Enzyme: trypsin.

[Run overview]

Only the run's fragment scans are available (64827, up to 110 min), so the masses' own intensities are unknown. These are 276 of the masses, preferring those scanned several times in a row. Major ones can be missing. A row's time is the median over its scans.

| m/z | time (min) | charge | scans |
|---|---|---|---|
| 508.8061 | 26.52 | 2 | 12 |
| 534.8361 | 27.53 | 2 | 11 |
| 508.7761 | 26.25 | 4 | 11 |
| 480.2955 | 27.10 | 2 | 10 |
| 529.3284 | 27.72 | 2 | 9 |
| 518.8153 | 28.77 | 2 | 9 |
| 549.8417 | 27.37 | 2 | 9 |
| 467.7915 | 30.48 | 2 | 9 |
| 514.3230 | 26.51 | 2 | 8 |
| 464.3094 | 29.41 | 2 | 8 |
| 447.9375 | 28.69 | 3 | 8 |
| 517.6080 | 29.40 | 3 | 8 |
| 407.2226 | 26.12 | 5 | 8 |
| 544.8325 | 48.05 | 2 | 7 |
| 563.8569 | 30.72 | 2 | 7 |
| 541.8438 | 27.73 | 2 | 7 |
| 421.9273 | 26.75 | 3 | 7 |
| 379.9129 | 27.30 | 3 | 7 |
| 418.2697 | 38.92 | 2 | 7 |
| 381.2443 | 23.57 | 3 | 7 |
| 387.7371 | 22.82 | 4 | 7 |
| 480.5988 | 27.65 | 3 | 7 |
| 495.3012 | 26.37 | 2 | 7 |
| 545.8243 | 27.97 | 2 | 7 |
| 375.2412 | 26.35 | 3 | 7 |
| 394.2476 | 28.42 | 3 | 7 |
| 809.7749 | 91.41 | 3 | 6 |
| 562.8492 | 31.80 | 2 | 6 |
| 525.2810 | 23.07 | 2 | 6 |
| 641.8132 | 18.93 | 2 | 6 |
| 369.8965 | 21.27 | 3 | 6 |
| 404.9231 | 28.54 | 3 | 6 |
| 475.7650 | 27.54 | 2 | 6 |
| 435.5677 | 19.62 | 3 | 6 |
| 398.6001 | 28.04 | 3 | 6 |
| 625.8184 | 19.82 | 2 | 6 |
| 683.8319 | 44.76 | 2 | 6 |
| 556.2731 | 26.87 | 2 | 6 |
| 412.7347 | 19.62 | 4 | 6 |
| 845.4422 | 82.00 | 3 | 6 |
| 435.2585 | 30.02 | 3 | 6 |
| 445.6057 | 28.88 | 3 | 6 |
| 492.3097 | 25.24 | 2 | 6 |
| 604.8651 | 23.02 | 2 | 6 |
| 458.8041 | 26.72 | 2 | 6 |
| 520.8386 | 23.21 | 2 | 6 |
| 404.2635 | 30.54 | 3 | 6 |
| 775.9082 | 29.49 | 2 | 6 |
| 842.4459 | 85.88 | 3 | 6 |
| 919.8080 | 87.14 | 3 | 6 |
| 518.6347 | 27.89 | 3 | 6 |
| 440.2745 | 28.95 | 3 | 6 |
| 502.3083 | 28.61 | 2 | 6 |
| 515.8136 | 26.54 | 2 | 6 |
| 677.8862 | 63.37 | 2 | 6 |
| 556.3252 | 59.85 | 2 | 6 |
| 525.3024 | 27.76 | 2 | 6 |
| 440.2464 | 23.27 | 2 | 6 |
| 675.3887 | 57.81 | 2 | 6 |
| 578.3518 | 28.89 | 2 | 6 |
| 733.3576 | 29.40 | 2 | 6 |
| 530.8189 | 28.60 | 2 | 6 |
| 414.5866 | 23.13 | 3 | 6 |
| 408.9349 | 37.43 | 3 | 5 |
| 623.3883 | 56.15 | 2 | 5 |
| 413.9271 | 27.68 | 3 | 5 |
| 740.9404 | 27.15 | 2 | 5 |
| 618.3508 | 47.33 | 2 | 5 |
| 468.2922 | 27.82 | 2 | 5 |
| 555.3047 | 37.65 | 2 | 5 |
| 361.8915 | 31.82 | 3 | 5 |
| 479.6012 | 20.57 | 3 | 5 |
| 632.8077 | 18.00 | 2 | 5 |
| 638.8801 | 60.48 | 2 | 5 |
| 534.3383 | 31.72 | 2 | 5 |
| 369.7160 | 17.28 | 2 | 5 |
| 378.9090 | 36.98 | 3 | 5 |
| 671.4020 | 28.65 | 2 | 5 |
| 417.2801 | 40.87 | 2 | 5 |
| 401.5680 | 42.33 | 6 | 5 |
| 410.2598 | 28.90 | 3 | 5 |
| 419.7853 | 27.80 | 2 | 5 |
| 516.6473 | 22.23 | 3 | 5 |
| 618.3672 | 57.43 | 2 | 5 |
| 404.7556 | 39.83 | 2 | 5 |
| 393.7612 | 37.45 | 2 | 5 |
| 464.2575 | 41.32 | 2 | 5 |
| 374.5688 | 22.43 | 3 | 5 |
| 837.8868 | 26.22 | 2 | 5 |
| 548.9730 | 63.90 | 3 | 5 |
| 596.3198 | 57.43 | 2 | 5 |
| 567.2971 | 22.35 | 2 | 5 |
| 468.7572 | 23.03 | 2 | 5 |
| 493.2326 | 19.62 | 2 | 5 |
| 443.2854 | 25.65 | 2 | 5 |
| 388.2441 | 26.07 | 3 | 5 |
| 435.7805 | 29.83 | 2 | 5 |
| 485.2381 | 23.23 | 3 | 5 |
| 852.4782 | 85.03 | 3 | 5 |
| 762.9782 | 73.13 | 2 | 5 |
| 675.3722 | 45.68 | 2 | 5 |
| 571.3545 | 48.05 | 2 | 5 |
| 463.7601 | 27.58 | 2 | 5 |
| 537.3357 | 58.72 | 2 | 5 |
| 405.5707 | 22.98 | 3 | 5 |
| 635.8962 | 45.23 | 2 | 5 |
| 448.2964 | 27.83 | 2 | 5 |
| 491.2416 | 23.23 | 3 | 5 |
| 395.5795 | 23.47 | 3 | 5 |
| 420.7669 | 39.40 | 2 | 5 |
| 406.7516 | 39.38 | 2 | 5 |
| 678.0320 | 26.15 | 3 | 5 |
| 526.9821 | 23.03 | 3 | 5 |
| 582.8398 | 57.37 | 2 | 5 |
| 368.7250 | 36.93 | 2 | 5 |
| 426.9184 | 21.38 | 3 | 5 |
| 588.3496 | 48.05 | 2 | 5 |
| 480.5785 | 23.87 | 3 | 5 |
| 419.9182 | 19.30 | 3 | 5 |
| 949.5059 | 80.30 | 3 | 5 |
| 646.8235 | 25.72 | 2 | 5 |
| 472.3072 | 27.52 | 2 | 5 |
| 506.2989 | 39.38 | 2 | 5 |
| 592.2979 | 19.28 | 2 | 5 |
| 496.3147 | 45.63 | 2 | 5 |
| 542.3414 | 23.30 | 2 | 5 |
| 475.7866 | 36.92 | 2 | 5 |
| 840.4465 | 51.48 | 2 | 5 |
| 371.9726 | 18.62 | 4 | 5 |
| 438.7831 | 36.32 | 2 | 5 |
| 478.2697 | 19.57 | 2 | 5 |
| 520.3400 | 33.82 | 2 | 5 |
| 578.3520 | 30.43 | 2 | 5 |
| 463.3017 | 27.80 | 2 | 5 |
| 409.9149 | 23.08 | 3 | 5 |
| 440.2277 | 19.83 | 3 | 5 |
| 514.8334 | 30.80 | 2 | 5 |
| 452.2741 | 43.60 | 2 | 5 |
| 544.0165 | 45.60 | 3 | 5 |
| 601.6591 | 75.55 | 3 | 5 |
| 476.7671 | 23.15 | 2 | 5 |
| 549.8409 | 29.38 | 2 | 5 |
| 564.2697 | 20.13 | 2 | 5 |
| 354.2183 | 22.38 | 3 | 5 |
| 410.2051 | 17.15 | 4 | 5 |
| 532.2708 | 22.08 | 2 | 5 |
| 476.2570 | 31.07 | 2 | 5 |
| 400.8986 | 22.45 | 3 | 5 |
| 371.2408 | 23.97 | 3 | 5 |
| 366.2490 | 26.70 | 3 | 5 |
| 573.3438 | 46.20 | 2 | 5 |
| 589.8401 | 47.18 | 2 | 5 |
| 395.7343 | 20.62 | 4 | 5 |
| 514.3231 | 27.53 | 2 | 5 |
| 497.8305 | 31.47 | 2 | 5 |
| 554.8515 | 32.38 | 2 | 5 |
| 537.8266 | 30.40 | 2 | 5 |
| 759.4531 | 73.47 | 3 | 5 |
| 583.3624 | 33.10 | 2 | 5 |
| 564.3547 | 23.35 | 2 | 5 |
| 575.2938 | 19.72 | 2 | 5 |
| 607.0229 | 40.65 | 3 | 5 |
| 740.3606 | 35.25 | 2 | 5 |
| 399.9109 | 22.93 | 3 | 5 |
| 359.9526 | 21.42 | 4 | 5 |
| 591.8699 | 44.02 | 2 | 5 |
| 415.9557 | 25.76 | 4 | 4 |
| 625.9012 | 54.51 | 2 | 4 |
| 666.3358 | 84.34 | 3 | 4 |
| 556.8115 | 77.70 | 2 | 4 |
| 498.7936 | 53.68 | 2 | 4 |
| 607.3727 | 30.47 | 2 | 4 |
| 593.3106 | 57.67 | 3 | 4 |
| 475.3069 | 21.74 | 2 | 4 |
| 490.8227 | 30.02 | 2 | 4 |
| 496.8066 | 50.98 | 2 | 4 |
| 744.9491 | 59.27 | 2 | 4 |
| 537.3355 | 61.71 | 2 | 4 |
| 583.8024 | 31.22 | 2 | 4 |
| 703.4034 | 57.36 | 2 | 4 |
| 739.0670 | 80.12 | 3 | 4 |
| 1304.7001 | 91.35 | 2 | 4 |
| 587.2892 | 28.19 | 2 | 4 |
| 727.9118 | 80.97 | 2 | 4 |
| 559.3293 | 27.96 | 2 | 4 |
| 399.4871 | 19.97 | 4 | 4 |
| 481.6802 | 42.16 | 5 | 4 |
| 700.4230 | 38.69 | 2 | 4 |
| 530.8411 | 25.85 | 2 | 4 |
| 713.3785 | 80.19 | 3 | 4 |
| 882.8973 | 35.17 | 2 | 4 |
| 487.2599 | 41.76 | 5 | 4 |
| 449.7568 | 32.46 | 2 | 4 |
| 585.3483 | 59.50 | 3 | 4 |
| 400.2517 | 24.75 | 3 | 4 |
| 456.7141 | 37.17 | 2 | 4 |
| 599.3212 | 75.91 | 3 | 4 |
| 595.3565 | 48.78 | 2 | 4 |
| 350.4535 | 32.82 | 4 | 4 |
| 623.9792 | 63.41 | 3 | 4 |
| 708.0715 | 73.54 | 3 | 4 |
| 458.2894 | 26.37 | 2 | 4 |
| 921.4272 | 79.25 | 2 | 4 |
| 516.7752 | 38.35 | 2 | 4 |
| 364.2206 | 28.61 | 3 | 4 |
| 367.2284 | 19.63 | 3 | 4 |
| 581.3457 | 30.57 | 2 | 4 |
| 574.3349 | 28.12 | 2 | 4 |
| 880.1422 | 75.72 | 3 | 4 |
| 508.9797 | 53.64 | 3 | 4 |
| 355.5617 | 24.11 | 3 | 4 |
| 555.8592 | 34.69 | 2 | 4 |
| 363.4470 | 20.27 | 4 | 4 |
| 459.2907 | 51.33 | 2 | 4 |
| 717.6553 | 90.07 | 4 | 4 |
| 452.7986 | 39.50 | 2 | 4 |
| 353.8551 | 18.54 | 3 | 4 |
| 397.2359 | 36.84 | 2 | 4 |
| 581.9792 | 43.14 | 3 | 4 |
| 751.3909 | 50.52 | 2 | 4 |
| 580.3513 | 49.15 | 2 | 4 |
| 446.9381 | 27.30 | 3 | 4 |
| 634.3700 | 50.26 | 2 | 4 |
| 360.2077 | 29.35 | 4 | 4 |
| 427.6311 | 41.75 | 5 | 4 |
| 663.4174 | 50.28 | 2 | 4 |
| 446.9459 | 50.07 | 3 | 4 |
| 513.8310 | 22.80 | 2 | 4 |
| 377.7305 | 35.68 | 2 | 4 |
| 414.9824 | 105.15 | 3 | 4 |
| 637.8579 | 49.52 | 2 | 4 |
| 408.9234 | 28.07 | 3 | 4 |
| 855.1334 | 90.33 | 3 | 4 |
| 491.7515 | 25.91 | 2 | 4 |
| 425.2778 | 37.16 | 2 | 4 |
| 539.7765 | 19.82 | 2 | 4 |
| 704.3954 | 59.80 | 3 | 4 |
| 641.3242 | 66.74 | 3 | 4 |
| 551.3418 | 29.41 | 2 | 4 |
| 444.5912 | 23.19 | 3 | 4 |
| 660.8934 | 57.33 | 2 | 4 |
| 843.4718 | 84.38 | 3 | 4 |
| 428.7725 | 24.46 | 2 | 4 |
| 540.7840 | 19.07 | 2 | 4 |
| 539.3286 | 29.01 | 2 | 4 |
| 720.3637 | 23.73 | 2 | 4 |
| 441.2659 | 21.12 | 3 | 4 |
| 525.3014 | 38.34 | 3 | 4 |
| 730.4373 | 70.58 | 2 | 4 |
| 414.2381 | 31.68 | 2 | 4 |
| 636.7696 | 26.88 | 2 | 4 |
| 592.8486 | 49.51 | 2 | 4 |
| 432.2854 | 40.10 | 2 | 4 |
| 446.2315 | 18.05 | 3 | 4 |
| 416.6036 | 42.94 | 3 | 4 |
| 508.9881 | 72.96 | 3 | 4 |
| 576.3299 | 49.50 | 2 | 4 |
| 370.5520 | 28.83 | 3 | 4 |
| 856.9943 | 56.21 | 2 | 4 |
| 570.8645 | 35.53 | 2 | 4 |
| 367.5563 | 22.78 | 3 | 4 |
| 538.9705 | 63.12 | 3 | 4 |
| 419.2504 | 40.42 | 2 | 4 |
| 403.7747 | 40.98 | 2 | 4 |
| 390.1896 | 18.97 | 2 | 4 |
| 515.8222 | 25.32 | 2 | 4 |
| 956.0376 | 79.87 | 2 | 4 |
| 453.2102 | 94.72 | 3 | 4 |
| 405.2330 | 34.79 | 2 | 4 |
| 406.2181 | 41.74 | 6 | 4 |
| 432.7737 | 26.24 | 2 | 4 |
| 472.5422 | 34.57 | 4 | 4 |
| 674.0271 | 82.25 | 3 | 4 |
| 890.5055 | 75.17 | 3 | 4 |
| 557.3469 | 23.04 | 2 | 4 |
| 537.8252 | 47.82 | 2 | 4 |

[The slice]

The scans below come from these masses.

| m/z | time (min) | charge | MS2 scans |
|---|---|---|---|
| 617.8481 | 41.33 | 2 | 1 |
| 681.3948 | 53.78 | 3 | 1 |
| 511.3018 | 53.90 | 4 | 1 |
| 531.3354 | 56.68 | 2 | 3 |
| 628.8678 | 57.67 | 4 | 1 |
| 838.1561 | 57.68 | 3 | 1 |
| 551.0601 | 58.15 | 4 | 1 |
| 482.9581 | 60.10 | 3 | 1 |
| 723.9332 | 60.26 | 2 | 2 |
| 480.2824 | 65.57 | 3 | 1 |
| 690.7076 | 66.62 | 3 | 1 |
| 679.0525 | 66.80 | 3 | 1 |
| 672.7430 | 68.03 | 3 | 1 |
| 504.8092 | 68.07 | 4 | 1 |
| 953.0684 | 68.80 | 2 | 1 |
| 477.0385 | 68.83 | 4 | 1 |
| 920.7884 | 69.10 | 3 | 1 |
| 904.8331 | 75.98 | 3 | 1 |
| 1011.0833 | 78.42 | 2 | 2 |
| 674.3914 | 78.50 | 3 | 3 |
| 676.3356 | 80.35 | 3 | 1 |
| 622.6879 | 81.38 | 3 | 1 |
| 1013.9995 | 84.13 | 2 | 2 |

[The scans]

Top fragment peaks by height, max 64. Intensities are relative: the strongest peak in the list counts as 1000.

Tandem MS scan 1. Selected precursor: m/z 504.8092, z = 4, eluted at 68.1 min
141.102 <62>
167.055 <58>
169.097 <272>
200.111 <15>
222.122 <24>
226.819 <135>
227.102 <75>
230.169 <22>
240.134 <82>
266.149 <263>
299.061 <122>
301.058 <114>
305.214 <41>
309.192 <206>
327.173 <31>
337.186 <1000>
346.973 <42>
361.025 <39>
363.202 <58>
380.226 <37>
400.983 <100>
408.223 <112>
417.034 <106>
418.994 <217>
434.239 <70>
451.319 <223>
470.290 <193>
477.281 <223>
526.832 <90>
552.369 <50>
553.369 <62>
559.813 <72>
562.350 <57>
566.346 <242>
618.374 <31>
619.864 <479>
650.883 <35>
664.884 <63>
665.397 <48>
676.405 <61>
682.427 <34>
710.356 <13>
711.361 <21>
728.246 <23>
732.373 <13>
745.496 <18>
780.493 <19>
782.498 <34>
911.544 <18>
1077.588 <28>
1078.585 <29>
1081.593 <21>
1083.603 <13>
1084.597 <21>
Fragment assignments: 451.319 = y1 +K(tmtpro); 566.346 = y2 +D; 470.290 = b3 2+ +(tmtpro)-SK(tmtpro)D; 526.832 = b4 2+ +L; 562.350 = b5 2+ +A; 619.864 = b6 2+ +D; 676.405 = b7 2+ +L; 305.214 = cleaved tag
Proposed sequence: (tmtpro)-SK(tmtpro)DLADLVDK(tmtpro), 99%

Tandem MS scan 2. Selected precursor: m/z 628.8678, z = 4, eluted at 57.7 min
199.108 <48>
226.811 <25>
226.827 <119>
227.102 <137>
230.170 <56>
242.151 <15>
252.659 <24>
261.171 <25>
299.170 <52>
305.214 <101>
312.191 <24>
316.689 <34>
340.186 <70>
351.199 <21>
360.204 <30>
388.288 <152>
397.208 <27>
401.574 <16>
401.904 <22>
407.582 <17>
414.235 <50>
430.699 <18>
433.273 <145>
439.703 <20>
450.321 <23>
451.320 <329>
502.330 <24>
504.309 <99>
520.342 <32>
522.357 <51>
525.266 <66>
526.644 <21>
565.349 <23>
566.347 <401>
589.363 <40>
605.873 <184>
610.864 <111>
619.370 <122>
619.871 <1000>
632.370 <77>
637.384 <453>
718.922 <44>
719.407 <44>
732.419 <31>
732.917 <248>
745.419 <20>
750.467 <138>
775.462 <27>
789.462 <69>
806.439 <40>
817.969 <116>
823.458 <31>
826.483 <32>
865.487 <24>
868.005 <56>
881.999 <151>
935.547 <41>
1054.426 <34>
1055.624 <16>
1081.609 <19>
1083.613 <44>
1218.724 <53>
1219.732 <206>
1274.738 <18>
Fragment assignments: 451.320 = y1 +K(tmtpro); 566.347 = y2 +D; 637.384 = y3 +A; 750.467 = y4 +L; 935.547 = y6 +GQ; 1274.738 = y9 +PEI; 433.273 = b1 +(tmtpro)-Q; 504.309 = b2 +A; 632.370 = b3 +Q; 719.407 = b4 +S; 806.439 = b5 +S; 619.871 = b6 2+ +K(tmtpro); 732.917 = b8 2+ +PE; 789.462 = b9 2+ +I; 817.969 = b10 2+ +G; 881.999 = b11 2+ +Q; 619.370 = y3-H2O; 610.864 = b6-H2O 2+; 199.108 = int. PE-CO; 227.102 = int. PE; 242.151 = int. QL; 299.170 = int. IGQ; 340.186 = int. PEI; 397.208 = int. PEIG; 502.330 = int. SK(tmtpro)-H2O; 520.342 = int. SK(tmtpro); 525.266 = int. PEIGQ; 305.214 = cleaved tag
Proposed sequence: (tmtpro)-QAQSSK(tmtpro)PEIGQLADK(tmtpro), 99%

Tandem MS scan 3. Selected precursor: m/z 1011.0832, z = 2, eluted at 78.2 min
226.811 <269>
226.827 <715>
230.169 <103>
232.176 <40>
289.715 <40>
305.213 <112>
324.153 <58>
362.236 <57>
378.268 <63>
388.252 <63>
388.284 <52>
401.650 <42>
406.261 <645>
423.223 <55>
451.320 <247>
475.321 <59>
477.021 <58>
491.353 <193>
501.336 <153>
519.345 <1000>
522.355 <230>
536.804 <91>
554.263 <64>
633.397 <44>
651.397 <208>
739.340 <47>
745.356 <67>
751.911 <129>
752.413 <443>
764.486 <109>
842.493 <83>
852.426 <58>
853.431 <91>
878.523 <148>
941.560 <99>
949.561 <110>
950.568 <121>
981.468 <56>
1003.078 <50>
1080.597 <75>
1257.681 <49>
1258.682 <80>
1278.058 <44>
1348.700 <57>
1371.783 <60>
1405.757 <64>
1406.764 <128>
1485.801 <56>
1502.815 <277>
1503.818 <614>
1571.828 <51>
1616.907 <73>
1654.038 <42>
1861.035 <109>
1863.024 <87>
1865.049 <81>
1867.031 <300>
Fragment assignments: 451.320 = y1 +K(tmtpro); 522.355 = y2 +A; 651.397 = y3 +E; 764.486 = y4 +I; 878.523 = y5 +N; 949.561 = y6 +A; 1080.597 = y7 +M; 1405.757 = y10 +PEV; 1502.815 = y11 +P; 751.911 = y11 2+; 406.261 = b1 +(tmtpro)-T; 519.345 = b2 +L; 842.493 = b5 +PPE; 941.560 = b6 +V; 1257.681 = b9 +MAN; 1485.801 = y11-NH3; 501.336 = b2-H2O; 378.268 = a1; 491.353 = a2; 324.153 = int. PPE; 423.223 = int. PPEV; 554.263 = int. PPEVM; 305.213 = cleaved tag; 950.568 = y6 13C
Proposed sequence: (tmtpro)-TLPPEVMANIEAK(tmtpro), 99%

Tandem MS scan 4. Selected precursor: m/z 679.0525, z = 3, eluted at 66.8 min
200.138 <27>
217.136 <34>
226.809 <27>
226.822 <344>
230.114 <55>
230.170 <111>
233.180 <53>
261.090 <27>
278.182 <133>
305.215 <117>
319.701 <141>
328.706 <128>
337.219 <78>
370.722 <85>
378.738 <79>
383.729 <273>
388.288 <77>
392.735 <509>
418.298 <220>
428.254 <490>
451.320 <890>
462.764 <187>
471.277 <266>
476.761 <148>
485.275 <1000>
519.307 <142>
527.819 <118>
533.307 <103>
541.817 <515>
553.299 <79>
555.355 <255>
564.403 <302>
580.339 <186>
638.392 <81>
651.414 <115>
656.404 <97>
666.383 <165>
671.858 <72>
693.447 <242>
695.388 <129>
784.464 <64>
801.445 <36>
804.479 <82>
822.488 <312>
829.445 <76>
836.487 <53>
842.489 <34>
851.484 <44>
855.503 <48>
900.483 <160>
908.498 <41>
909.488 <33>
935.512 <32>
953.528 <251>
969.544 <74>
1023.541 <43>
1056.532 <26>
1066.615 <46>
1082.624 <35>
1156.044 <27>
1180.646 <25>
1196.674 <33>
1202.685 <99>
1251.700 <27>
Fragment assignments: 451.320 = y1 +K(tmtpro); 564.403 = y2 +I; 693.447 = y3 +E; 822.488 = y4 +E; 953.528 = y5 +M; 1066.615 = y6 +L; 1180.646 = y7 +N; 1251.700 = y8 +A; 418.298 = b1 +(tmtpro)-L; 555.355 = b2 +H; 278.182 = b2 2+; 656.404 = b3 +T; 328.706 = b3 2+; 784.464 = b4 +Q; 392.735 = b4 2+; 855.503 = b5 +A; 428.254 = b5 2+; 969.544 = b6 +N; 485.275 = b6 2+; 1082.624 = b7 +L; 541.817 = b7 2+; 671.858 = b9 2+ +ME; 804.479 = y4-H2O; 935.512 = y5-H2O; 638.392 = b3-H2O; 319.701 = b3-H2O 2+; 383.729 = b4-H2O 2+; 476.761 = b6-NH3 2+; 533.307 = b7-NH3 2+; 230.114 = int. TQ; 261.090 = int. ME; 305.215 = cleaved tag
Proposed sequence: (tmtpro)-LHTQANLMEEIK(tmtpro), 99%

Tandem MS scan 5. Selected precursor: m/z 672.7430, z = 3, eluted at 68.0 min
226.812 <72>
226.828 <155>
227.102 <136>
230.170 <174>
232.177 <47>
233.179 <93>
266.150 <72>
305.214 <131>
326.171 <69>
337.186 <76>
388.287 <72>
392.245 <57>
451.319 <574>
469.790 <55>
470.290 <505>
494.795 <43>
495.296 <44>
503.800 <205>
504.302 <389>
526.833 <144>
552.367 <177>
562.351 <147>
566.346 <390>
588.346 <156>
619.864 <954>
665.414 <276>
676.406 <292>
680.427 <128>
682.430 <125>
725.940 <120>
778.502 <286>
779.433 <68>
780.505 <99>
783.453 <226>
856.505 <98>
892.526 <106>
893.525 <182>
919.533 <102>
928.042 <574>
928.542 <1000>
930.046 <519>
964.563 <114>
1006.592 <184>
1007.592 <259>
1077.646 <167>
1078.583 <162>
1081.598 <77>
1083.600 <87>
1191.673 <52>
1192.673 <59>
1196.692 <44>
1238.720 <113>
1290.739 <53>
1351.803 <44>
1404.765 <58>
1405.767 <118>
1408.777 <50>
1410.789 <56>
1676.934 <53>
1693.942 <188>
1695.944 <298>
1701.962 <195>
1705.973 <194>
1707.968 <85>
Same neutral mass as scan 1, at another charge and at about the same time. The peaks in common include scan 1's b3 2+, b4 2+, b5 2+, b6 2+, b7 2+, y1 and y2.
Fragment assignments: 451.319 = y1 +K(tmtpro); 566.346 = y2 +D; 665.414 = y3 +V; 778.502 = y4 +L; 893.525 = y5 +D; 964.563 = y6 +A; 1077.646 = y7 +L; 1192.673 = y8 +D; 392.245 = b1 +(tmtpro)-S; 470.290 = b3 2+ +K(tmtpro)D; 526.833 = b4 2+ +L; 562.351 = b5 2+ +A; 1238.720 = b6 +D; 619.864 = b6 2+; 1351.803 = b7 +L; 676.406 = b7 2+; 725.940 = b8 2+ +V; 783.453 = b9 2+ +D; 305.214 = cleaved tag
Proposed sequence: (tmtpro)-SK(tmtpro)DLADLVDK(tmtpro), 99%

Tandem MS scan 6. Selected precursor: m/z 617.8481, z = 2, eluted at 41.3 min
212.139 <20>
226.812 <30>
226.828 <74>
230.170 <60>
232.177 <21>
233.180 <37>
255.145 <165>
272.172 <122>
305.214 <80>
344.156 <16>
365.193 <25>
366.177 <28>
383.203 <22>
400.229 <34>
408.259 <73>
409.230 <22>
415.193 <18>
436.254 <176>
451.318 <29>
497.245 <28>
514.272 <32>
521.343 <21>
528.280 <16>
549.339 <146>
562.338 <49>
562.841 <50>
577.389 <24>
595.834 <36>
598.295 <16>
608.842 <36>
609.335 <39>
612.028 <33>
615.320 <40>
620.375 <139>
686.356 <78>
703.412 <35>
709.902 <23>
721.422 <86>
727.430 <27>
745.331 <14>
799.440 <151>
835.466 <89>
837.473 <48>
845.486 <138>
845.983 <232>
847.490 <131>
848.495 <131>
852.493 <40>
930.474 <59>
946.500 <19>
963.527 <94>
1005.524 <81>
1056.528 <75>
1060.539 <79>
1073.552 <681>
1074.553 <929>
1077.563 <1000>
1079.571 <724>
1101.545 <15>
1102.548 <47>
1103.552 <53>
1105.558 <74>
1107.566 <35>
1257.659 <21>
Fragment assignments: 272.172 = y2 +PR; 400.229 = y3 +Q; 514.272 = y4 +N; 615.320 = y5 +T; 686.356 = y6 +A; 799.440 = y7 +I; 436.254 = b1 +(tmtpro)-M; 549.339 = b2 +I; 620.375 = b3 +A; 721.422 = b4 +T; 835.466 = b5 +N; 963.527 = b6 +Q; 255.145 = y2-NH3; 383.203 = y3-NH3; 497.245 = y4-NH3; 598.295 = y5-NH3; 703.412 = b4-H2O; 946.500 = b6-NH3; 408.259 = a1; 521.343 = a2; 608.842 = precursor-H2O 2+; 609.335 = precursor-NH3 2+; 344.156 = int. TNQ; 415.193 = int. ATNQ; 305.214 = cleaved tag
Proposed sequence: (tmtpro)-MIATNQPR, 99%

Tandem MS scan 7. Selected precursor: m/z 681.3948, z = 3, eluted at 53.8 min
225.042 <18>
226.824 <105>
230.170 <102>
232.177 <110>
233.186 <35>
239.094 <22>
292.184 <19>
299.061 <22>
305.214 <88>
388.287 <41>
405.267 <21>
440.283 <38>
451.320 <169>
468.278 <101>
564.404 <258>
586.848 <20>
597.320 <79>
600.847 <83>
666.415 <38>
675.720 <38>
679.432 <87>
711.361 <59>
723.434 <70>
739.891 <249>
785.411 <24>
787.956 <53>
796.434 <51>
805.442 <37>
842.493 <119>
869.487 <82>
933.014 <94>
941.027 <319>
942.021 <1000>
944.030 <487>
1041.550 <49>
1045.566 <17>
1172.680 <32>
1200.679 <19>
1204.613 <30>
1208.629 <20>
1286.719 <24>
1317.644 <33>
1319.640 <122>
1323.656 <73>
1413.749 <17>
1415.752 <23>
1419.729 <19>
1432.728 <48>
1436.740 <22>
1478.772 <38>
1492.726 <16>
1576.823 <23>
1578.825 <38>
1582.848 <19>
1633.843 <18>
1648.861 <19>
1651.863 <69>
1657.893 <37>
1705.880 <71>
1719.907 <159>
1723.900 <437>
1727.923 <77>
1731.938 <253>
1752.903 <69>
Fragment assignments: 451.320 = y1 +K(tmtpro); 564.404 = y2 +I; 679.432 = y3 +D; 842.493 = y4 +Y; 666.415 = y6 2+ +GK(tmtpro); 723.434 = y7 2+ +N; 787.956 = y8 2+ +E; 468.278 = b1 +(tmtpro)-Y; 597.320 = b2 +E; 711.361 = b3 +N; 1200.679 = b5 +GK(tmtpro); 600.847 = b5 2+; 1478.772 = b7 +YD; 739.891 = b7 2+; 796.434 = b8 2+ +I; 440.283 = a1; 675.720 = precursor-NH3 3+; 305.214 = cleaved tag
Proposed sequence: (tmtpro)-YENGK(tmtpro)YDIK(tmtpro), 99%

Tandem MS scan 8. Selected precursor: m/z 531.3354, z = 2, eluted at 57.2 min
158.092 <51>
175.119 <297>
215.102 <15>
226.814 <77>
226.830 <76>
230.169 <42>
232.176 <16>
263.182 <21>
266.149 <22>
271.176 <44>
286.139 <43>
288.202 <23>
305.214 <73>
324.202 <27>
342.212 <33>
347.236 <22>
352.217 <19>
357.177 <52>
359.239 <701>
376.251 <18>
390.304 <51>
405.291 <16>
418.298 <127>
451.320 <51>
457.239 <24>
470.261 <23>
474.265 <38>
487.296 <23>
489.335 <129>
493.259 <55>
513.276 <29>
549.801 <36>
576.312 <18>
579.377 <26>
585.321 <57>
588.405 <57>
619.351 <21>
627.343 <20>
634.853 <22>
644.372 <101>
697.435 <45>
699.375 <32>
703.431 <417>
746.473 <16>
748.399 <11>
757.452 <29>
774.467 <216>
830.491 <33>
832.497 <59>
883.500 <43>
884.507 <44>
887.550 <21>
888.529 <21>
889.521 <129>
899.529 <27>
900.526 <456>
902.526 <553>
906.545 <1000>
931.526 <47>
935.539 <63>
Fragment assignments: 175.119 = y1 +R; 288.202 = y2 +I; 359.239 = y3 +A; 474.265 = y4 +D; 644.372 = y6 +AV; 418.298 = b1 +(tmtpro)-I; 489.335 = b2 +A; 588.405 = b3 +V; 703.431 = b4 +D; 774.467 = b5 +A; 887.550 = b6 +I; 158.092 = y1-NH3; 271.176 = y2-NH3; 342.212 = y3-NH3; 457.239 = y4-NH3; 627.343 = y6-NH3; 390.304 = a1; 746.473 = a5; 215.102 = int. VD; 286.139 = int. AVD; 357.177 = int. AVDA; 305.214 = cleaved tag
Proposed sequence: (tmtpro)-IAVDAIR, 99%

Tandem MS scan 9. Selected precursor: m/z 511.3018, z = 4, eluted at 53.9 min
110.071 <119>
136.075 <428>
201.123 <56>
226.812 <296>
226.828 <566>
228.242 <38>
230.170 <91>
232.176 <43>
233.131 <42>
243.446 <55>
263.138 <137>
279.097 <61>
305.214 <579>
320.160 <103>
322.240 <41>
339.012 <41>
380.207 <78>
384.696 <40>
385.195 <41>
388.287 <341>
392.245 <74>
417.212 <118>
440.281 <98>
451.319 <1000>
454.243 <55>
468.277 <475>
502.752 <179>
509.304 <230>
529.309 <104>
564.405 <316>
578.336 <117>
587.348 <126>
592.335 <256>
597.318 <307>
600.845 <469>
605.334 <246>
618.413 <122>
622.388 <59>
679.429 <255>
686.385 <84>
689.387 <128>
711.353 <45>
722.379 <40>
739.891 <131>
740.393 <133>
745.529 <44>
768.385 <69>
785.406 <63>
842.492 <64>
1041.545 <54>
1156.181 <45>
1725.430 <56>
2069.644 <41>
The same neutral mass as scan 7, in a different charge state and at about the same time. Recurring here: scan 7's b1, b2, b5 2+, b7 2+, y1, y2, y3 and y4.
Fragment assignments: 451.319 = y1 +K(tmtpro); 564.405 = y2 +I; 679.429 = y3 +D; 842.492 = y4 +Y; 468.277 = b1 +(tmtpro)-Y; 597.318 = b2 +E; 768.385 = b4 +NG; 600.845 = b5 2+ +K(tmtpro); 739.891 = b7 2+ +YD; 592.335 = b5-NH3 2+; 440.281 = a1; 740.393 = a4; 279.097 = int. YD; 136.075 = imm. Y; 305.214 = cleaved tag
Proposed sequence: (tmtpro)-YENGK(tmtpro)YDIK(tmtpro), 90%

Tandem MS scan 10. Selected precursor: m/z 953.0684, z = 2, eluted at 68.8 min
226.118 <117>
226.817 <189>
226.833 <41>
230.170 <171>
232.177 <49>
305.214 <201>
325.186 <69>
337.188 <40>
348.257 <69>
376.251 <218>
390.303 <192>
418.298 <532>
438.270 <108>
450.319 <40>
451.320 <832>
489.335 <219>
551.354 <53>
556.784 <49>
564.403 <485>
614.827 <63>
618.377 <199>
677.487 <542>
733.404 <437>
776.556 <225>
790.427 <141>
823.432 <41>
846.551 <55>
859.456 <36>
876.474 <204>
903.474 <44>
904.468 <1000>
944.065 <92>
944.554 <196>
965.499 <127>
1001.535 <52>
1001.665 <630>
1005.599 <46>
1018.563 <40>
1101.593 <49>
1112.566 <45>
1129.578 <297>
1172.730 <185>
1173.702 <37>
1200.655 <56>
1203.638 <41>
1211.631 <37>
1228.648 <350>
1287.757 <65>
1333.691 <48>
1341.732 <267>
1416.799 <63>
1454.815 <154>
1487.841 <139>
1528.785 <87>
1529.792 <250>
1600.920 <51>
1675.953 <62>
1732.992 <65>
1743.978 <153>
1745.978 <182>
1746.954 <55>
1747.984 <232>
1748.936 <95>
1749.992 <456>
Fragment assignments: 451.320 = y1 +K(tmtpro); 564.403 = y2 +I; 677.487 = y3 +L; 776.556 = y4 +V; 1001.665 = y6 +PQ; 1172.730 = y8 +GN; 1287.757 = y9 +D; 1416.799 = y10 +E; 1487.841 = y11 +A; 418.298 = b1 +(tmtpro)-I; 489.335 = b2 +A; 618.377 = b3 +E; 733.404 = b4 +D; 790.427 = b5 +G; 904.468 = b6 +N; 1129.578 = b8 +PQ; 1228.648 = b9 +V; 1341.732 = b10 +L; 1454.815 = b11 +I; 1211.631 = b9-NH3; 390.303 = a1; 876.474 = a6; 1200.655 = a9; 944.065 = precursor-H2O 2+; 944.554 = precursor-NH3 2+; 226.118 = int. PQ; 325.186 = int. PQV; 438.270 = int. PQVL; 551.354 = int. PQVLI; 305.214 = cleaved tag
Proposed sequence: (tmtpro)-IAEDGNPQVLIK(tmtpro), 99%

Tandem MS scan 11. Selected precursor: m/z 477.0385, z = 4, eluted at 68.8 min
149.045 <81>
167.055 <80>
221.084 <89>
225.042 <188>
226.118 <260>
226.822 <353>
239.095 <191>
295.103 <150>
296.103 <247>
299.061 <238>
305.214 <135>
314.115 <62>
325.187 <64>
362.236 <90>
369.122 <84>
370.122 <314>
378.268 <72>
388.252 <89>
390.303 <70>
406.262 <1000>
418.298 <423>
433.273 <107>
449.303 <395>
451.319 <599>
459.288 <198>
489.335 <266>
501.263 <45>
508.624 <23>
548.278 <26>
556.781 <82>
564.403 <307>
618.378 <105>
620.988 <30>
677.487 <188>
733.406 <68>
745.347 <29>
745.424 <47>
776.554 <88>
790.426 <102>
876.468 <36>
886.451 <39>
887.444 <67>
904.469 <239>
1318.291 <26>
The same neutral mass as scan 10, at another charge and at about the same time. Shared peaks include that scan's b3, b4, b5, b6, y1, y2, y3 and y4.
Fragment assignments: 451.319 = y1 +K(tmtpro); 564.403 = y2 +I; 677.487 = y3 +L; 776.554 = y4 +V; 418.298 = b1 +(tmtpro)-I; 489.335 = b2 +A; 618.378 = b3 +E; 733.406 = b4 +D; 790.426 = b5 +G; 904.469 = b6 +N; 886.451 = b6-H2O; 887.444 = b6-NH3; 390.303 = a1; 876.468 = a6; 325.187 = int. PQV; 305.214 = cleaved tag
Proposed sequence: (tmtpro)-IAEDGNPQVLIK(tmtpro), 99%

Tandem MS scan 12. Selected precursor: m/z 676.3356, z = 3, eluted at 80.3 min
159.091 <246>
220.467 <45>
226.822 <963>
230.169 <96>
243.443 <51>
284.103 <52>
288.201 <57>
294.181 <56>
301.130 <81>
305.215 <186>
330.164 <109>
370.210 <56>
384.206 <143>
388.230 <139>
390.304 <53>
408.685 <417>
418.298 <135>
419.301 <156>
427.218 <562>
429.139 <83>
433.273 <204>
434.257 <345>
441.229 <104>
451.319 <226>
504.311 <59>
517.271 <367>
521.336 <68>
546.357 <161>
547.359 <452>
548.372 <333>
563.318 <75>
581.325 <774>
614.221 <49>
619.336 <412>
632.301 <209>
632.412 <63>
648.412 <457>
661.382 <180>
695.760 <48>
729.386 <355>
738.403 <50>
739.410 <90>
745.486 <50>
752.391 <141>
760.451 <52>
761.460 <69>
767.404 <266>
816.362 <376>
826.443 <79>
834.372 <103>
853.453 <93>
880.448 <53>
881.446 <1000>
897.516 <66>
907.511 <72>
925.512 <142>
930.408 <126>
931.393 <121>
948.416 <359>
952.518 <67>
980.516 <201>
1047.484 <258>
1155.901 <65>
Fragment assignments: 388.230 = y4; 517.271 = y5 +E; 632.301 = y6 +D; 834.372 = y7 +W(ox); 948.416 = y8 +N; 1047.484 = y9 +V; 434.257 = b1 +(tmtpro)-E; 581.325 = b2 +F; 767.404 = b3 +W; 881.446 = b4 +N; 980.516 = b5 +V; 816.362 = y7-H2O; 408.685 = y7-H2O 2+; 930.408 = y8-H2O; 931.393 = y8-NH3; 563.318 = b2-H2O; 739.410 = a3; 853.453 = a4; 952.518 = a5; 301.130 = int. WN; 159.091 = imm. W; 305.215 = cleaved tag
Proposed sequence: (tmtpro)-EFWNVVNW(ox)DEAAAR, 90%

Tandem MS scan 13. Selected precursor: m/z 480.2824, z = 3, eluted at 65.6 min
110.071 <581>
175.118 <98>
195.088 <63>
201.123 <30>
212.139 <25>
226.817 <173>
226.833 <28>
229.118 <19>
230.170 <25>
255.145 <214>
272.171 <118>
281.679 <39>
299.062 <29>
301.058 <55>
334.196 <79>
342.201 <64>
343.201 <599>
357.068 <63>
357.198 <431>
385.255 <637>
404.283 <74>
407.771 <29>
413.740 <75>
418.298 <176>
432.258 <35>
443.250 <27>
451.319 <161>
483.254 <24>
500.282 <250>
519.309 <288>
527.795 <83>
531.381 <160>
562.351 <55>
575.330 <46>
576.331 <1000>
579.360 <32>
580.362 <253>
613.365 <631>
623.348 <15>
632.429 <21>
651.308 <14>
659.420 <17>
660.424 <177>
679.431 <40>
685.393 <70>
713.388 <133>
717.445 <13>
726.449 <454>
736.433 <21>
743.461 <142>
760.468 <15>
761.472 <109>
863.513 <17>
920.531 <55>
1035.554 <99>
Fragment assignments: 175.118 = y1 +R; 272.171 = y2 +P; 385.255 = y3 +L; 500.282 = y4 +D; 613.365 = y5 +L; 726.449 = y6 +L; 863.513 = y7 +H; 432.258 = y7 2+; 920.531 = y8 +G; 1035.554 = y9 +D; 404.283 = b1 +(tmtpro)-V; 519.309 = b2 +D; 576.331 = b3 +G; 713.388 = b4 +H; 357.198 = b4 2+; 413.740 = b5 2+ +L; 527.795 = b7 2+ +LD; 255.145 = y2-NH3; 483.254 = y4-NH3; 575.330 = b8-H2O 2+; 685.393 = a4; 195.088 = int. GH; 201.123 = int. LD-CO; 229.118 = int. LD; 342.201 = int. LLD; 110.071 = imm. H
Proposed sequence: (tmtpro)-VDGHLLDLPR, 99%

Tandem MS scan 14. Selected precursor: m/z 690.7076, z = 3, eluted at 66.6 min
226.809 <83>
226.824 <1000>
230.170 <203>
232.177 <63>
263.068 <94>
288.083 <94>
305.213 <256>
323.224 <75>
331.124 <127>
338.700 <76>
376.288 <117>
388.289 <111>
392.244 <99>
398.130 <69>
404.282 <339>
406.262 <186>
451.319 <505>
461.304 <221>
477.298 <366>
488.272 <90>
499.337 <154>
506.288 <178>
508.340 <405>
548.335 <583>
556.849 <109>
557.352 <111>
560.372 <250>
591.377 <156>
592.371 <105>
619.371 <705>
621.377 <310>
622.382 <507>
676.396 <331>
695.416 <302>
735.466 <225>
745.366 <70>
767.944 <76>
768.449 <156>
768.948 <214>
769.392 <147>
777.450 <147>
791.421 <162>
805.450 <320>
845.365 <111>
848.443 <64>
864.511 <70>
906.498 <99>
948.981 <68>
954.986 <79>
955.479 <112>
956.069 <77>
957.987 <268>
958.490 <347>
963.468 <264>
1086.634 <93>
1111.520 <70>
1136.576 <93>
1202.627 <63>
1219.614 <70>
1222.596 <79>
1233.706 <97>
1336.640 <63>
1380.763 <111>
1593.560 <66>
Fragment assignments: 451.319 = y1 +K(tmtpro); 508.340 = y2 +G; 622.382 = y3 +N; 735.466 = y4 +L; 864.511 = y5 +E; 392.244 = b1 +(tmtpro)-S; 506.288 = b2 +N; 619.371 = b3 +L; 805.450 = b4 +W; 906.498 = b5 +T; 488.272 = b2-H2O; 591.377 = a3; 777.450 = a4; 331.124 = int. TND; 305.213 = cleaved tag
Proposed sequence: (tmtpro)-SNLWTNDAELNGK(tmtpro), 99%
Another precursor seems to contribute: (tmtpro)-TAAQDGDM(ox)IFFGADNK(tmtpro)K(tmtpro), charge 4, m/z 690.12; its peaks: 477.298 = b2; 548.335 = b3; 676.396 = b4; 791.421 = b5; 848.443 = b6; 963.468 = b7

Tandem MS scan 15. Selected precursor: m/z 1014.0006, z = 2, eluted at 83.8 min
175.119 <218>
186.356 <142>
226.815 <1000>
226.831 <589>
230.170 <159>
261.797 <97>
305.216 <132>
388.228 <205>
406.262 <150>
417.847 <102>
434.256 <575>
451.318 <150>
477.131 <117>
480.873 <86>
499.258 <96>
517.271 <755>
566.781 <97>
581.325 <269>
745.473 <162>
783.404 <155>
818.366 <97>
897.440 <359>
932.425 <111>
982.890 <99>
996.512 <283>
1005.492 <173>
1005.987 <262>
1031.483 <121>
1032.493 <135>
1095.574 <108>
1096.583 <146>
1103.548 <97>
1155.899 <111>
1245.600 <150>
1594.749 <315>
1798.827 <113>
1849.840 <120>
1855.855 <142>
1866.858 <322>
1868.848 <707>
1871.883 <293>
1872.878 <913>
The same neutral mass as scan 12, at another charge, but 3 min later. A modification may sit on another residue here, which would move the fragments between the two sites. Recurring here: that scan's b1, b2, y4 and y5.
Fragment assignments: 175.119 = y1 +R; 388.228 = y4 +AAA; 517.271 = y5 +E; 818.366 = y7 +WD; 932.425 = y8 +N; 1031.483 = y9 +V; 434.256 = b1 +(tmtpro)-E; 581.325 = b2 +F; 783.404 = b3 +W(ox); 897.440 = b4 +N; 996.512 = b5 +V; 1095.574 = b6 +V; 499.258 = y5-H2O; 406.262 = a1; 1005.492 = precursor-NH3 2+; 305.216 = cleaved tag; 1005.987 = precursor-NH3 2+ 13C; 1032.493 = y9 13C; 1096.583 = b6 13C
Proposed sequence: (tmtpro)-EFW(ox)NVVNWDEAAAR, 90%

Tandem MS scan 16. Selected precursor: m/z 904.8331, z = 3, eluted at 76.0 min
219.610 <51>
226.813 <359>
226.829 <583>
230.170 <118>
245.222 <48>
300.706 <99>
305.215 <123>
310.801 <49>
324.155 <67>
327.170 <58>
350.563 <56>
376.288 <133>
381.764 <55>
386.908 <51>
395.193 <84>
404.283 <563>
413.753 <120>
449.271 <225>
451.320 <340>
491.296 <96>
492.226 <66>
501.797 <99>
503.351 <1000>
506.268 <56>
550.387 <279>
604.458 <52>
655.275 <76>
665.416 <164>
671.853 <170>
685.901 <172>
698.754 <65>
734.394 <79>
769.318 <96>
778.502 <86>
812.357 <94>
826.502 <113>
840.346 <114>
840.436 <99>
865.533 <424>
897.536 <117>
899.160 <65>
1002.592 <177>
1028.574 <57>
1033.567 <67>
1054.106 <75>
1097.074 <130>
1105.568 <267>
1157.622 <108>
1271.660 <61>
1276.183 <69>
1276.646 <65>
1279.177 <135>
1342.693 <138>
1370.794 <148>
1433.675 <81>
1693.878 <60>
Fragment assignments: 451.320 = y1 +K(tmtpro); 550.387 = y2 +V; 665.416 = y3 +D; 778.502 = y4 +L; 865.533 = y5 +S; 1002.592 = y6 +H; 501.797 = y6 2+; 1370.794 = y10; 685.901 = y10 2+; 1105.568 = y18 2+; 404.283 = b1 +(tmtpro)-V; 503.351 = b2 +V; 826.502 = b5 +PPE; 897.536 = b6 +A; 1028.574 = b7 +M; 1157.622 = b8 +E; 1271.660 = b9 +N; 1342.693 = b10 +A; 1097.074 = y18-NH3 2+; 1693.878 = b14-NH3; 376.288 = a1; 899.160 = precursor-NH3 3+; 324.155 = int. PPE; 395.193 = int. PPEA; 506.268 = int. PASLH; 655.275 = int. PPEAME; 305.215 = cleaved tag
Proposed sequence: (tmtpro)-VVPPEAMENAPASLHSLDVK(tmtpro), 99%

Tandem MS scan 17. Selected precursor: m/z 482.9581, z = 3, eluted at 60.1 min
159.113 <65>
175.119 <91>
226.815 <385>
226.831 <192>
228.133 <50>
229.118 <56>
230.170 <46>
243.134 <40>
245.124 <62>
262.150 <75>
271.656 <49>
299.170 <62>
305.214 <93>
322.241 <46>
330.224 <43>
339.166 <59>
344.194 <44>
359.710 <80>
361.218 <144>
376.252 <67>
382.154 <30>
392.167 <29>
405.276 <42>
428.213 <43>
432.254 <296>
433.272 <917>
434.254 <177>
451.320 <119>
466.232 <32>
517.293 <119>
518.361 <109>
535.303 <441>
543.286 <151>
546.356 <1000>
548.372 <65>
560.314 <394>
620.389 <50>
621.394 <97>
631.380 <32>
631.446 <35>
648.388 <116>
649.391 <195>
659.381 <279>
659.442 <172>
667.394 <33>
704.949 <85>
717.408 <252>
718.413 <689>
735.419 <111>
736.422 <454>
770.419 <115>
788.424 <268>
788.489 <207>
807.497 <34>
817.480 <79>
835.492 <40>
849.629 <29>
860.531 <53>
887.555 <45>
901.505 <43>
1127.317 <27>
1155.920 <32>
Fragment assignments: 175.119 = y1 +R; 262.150 = y2 +S; 361.218 = y3 +V; 432.254 = y4 +A; 560.314 = y5 +Q; 659.381 = y6 +V; 788.424 = y7 +E; 901.505 = y8 +I; 433.272 = b1 +(tmtpro)-Q; 546.356 = b2 +L; 659.442 = b3 +I; 788.489 = b4 +E; 887.555 = b5 +V; 245.124 = y2-NH3; 344.194 = y3-NH3; 543.286 = y5-NH3; 271.656 = y5-H2O 2+; 770.419 = y7-H2O; 405.276 = a1; 518.361 = a2; 631.446 = a3; 228.133 = int. VQ; 229.118 = int. EV; 243.134 = int. IE; 299.170 = int. VQA; 428.213 = int. EVQA; 305.214 = cleaved tag
Proposed sequence: (tmtpro)-QLIEVQAVSR, 99%

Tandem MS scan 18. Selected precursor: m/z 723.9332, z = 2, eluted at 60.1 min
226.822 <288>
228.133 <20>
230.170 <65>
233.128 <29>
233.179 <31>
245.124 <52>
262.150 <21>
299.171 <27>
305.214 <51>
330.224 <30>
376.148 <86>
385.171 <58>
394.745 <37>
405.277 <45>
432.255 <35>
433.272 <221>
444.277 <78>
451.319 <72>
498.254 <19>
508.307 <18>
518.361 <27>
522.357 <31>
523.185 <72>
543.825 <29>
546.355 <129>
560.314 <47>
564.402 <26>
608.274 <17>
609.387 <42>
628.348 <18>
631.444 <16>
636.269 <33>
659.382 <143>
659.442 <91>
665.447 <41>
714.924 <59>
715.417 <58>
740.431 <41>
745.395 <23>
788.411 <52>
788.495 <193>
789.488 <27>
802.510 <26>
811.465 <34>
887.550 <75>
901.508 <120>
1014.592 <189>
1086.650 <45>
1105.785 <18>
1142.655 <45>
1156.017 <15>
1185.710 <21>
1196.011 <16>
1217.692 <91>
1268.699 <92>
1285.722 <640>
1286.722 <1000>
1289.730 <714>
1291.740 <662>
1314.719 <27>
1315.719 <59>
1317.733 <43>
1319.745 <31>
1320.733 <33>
Same neutral mass as scan 17, in a different charge state and at about the same time. Shared peaks include that scan's b2, b3, b5, y2, y4, y5, y6 and y8.
Fragment assignments: 262.150 = y2 +SR; 432.255 = y4 +AV; 560.314 = y5 +Q; 659.382 = y6 +V; 901.508 = y8 +IE; 1014.592 = y9 +L; 433.272 = b1 +(tmtpro)-Q; 546.355 = b2 +L; 659.442 = b3 +I; 887.550 = b5 +EV; 1086.650 = b7 +QA; 1185.710 = b8 +V; 245.124 = y2-NH3; 405.277 = a1; 518.361 = a2; 631.444 = a3; 714.924 = precursor-H2O 2+; 715.417 = precursor-NH3 2+; 299.171 = int. VQA; 305.214 = cleaved tag
Proposed sequence: (tmtpro)-QLIEVQAVSR, 99%

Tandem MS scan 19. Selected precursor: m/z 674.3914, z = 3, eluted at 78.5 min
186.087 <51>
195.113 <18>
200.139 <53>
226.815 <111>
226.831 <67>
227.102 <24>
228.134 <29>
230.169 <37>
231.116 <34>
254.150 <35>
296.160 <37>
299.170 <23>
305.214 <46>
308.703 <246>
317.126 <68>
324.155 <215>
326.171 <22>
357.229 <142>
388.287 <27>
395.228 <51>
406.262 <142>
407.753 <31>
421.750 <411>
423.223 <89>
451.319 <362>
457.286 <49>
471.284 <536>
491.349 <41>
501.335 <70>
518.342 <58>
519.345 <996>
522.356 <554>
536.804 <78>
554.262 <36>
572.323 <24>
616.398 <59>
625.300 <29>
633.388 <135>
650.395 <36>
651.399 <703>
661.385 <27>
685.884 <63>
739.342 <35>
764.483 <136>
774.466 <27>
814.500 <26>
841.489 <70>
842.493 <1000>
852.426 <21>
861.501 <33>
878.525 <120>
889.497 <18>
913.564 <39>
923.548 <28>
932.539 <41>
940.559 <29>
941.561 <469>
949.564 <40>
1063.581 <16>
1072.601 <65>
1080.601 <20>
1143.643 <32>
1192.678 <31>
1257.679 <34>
Same neutral mass as scan 3, at another charge and at about the same time. Recurring here: that scan's b9, y1, y2, y3, y4, y5, y6 and y7.
Fragment assignments: 451.319 = y1 +K(tmtpro); 522.356 = y2 +A; 651.399 = y3 +E; 764.483 = y4 +I; 878.525 = y5 +N; 949.564 = y6 +A; 1080.601 = y7 +M; 406.262 = b1 +(tmtpro)-T; 519.345 = b2 +L; 616.398 = b3 +P; 842.493 = b5 +PE; 941.561 = b6 +V; 1072.601 = b7 +M; 1143.643 = b8 +A; 1257.679 = b9 +N; 633.388 = y3-H2O; 861.501 = y5-NH3; 932.539 = y6-NH3; 1063.581 = y7-NH3; 501.335 = b2-H2O; 923.548 = b6-H2O; 491.349 = a2; 814.500 = a5; 913.564 = a6; 186.087 = int. AN; 195.113 = int. PP; 200.139 = int. NI-CO; 227.102 = int. PE; 228.134 = int. NI; 231.116 = int. VM; 299.170 = int. ANI; 317.126 = int. MAN; 324.155 = int. PPE; 326.171 = int. PEV; 423.223 = int. PPEV; 554.262 = int. PPEVM; 625.300 = int. PPEVMA; 305.214 = cleaved tag
Proposed sequence: (tmtpro)-TLPPEVMANIEAK(tmtpro), 99%

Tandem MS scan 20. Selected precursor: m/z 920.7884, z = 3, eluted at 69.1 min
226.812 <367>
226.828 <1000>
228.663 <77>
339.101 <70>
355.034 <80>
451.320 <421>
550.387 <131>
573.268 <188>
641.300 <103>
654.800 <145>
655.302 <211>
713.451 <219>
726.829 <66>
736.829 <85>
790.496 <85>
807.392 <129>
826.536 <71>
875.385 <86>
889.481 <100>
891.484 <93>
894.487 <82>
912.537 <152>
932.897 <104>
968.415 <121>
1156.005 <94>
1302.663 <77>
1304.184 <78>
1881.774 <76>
Fragment assignments: 451.320 = y1 +K(tmtpro); 550.387 = y2 +V; 713.451 = y3 +Y; 826.536 = y4 +L; 807.392 = b4; 573.268 = b8 2+; 654.800 = b9 2+ +Y; 875.385 = b12 2+ +YYD; 655.302 = b9 2+ 13C
Proposed sequence: (tmtpro)-NWSDHSGGYYYDNALYVK(tmtpro), 90%

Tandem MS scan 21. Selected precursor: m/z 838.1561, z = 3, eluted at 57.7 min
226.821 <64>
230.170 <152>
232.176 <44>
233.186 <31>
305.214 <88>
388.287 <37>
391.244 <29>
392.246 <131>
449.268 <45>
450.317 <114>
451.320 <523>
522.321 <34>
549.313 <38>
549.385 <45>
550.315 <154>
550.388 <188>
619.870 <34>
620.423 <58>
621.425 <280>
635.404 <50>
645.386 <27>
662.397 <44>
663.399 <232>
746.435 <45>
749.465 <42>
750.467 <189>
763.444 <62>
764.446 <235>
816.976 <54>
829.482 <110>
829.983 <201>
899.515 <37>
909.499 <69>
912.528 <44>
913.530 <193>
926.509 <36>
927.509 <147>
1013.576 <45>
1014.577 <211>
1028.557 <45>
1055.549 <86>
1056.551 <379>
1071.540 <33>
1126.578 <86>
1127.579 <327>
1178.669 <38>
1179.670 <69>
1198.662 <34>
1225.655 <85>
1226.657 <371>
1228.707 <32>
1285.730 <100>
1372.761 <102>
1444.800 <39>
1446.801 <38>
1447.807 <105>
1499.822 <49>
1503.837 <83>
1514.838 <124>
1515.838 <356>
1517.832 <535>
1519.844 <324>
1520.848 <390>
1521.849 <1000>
Same neutral mass as scan 2, in a different charge state and at about the same time. Recurring here: that scan's b6 2+, y1 and y4.
Fragment assignments: 451.320 = y1 +K(tmtpro); 750.467 = y4 +LAD; 619.870 = b6 2+; 549.313 = y2-NH3; 1446.801 = b8-H2O; 1447.807 = b8-NH3; 305.214 = cleaved tag
Proposed sequence: (tmtpro)-QAQSSK(tmtpro)PEIGQLADK(tmtpro), 60%

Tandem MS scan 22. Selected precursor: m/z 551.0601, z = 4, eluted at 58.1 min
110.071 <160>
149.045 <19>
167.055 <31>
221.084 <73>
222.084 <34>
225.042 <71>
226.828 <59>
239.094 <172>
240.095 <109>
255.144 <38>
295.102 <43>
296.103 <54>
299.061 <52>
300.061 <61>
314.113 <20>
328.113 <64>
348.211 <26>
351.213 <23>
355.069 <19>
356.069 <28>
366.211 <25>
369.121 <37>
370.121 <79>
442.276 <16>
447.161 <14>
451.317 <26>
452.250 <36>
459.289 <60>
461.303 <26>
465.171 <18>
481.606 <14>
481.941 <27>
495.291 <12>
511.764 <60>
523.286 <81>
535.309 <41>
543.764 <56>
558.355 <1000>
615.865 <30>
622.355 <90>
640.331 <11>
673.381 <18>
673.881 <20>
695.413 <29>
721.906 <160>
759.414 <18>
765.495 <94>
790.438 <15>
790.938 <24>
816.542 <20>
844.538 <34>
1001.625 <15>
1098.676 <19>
Fragment assignments: 442.276 = y4; 765.495 = y7 +PIL; 461.303 = y8 2+ +R; 558.355 = y10 2+ +PP; 615.865 = y11 2+ +D; 673.381 = y12 2+ +D; 721.906 = y13 2+ +P; 481.606 = y13 3+; 790.438 = y14 2+ +H; 452.250 = b1 +(tmtpro)-M(ox); 523.286 = b2 +A; 622.355 = b3 +V; 759.414 = b4 +H; 543.764 = b7 2+ +PDD; 255.144 = y2-NH3; 1001.625 = y9-NH3; 1098.676 = y10-NH3; 459.289 = b2-CH4SO; 695.413 = b4-CH4SO; 495.291 = a2; 328.113 = int. PDD; 351.213 = int. PPR; 465.171 = int. HPDD; 110.071 = imm. H; 673.881 = y12 2+ 13C; 790.938 = y14 2+ 13C
Proposed sequence: (tmtpro)-M(ox)AVHPDDPPRPILGLPR, 99%

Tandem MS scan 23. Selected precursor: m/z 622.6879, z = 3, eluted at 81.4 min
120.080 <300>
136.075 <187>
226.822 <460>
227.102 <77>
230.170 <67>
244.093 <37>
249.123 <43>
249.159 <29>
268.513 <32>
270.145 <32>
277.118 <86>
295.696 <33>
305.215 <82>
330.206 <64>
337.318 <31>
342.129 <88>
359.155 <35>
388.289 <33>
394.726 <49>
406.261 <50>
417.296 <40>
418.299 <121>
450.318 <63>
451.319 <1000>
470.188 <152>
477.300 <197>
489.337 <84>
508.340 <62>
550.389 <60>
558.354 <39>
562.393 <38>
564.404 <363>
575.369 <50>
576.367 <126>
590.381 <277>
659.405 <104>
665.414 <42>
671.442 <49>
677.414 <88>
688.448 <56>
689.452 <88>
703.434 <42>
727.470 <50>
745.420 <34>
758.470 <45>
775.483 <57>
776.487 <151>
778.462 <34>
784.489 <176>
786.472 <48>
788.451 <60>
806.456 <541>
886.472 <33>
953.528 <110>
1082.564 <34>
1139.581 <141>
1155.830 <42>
Fragment assignments: 451.319 = y1 +K(tmtpro); 564.404 = y2 +I; 727.470 = y3 +Y; 784.489 = y4 +G; 406.261 = b1 +(tmtpro)-T; 477.300 = b2 +A; 590.381 = b3 +I; 677.414 = b4 +S; 806.456 = b5 +Q(deam); 953.528 = b6 +F; 1082.564 = b7 +E; 1139.581 = b8 +G; 659.405 = b4-H2O; 788.451 = b5-H2O; 562.393 = a3; 778.462 = a5; 249.123 = int. Q(deam)F-CO; 277.118 = int. Q(deam)F; 120.080 = imm. F; 136.075 = imm. Y; 305.215 = cleaved tag
Proposed sequence: (tmtpro)-TAISQ(deam)FEGYIK(tmtpro), 99%

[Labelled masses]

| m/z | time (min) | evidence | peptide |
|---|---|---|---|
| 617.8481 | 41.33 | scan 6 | (tmtpro)-MIATNQPR |
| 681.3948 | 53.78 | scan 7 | (tmtpro)-YENGK(tmtpro)YDIK(tmtpro) |
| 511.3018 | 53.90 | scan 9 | (tmtpro)-YENGK(tmtpro)YDIK(tmtpro) |
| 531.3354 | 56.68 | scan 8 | (tmtpro)-IAVDAIR |
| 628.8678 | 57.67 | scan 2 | (tmtpro)-QAQSSK(tmtpro)PEIGQLADK(tmtpro) |
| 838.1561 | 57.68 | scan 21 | (tmtpro)-QAQSSK(tmtpro)PEIGQLADK(tmtpro) (uncertain) |
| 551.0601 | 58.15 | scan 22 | (tmtpro)-M(ox)AVHPDDPPRPILGLPR |
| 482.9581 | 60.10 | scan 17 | (tmtpro)-QLIEVQAVSR |
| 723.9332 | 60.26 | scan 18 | (tmtpro)-QLIEVQAVSR |
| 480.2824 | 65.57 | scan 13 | (tmtpro)-VDGHLLDLPR |
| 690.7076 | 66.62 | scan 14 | (tmtpro)-SNLWTNDAELNGK(tmtpro) |
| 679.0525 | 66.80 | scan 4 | (tmtpro)-LHTQANLMEEIK(tmtpro) |
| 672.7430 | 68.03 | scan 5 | (tmtpro)-SK(tmtpro)DLADLVDK(tmtpro) |
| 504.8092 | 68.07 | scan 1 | (tmtpro)-SK(tmtpro)DLADLVDK(tmtpro) |
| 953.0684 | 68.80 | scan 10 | (tmtpro)-IAEDGNPQVLIK(tmtpro) |
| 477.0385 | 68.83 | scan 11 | (tmtpro)-IAEDGNPQVLIK(tmtpro) |
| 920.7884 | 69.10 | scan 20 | (tmtpro)-NWSDHSGGYYYDNALYVK(tmtpro) |
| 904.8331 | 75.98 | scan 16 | (tmtpro)-VVPPEAMENAPASLHSLDVK(tmtpro) |
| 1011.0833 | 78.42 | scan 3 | (tmtpro)-TLPPEVMANIEAK(tmtpro) |
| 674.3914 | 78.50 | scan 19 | (tmtpro)-TLPPEVMANIEAK(tmtpro) |
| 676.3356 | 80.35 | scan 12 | (tmtpro)-EFWNVVNW(ox)DEAAAR |
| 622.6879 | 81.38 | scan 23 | (tmtpro)-TAISQ(deam)FEGYIK(tmtpro) |
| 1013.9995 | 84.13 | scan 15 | (tmtpro)-EFW(ox)NVVNWDEAAAR |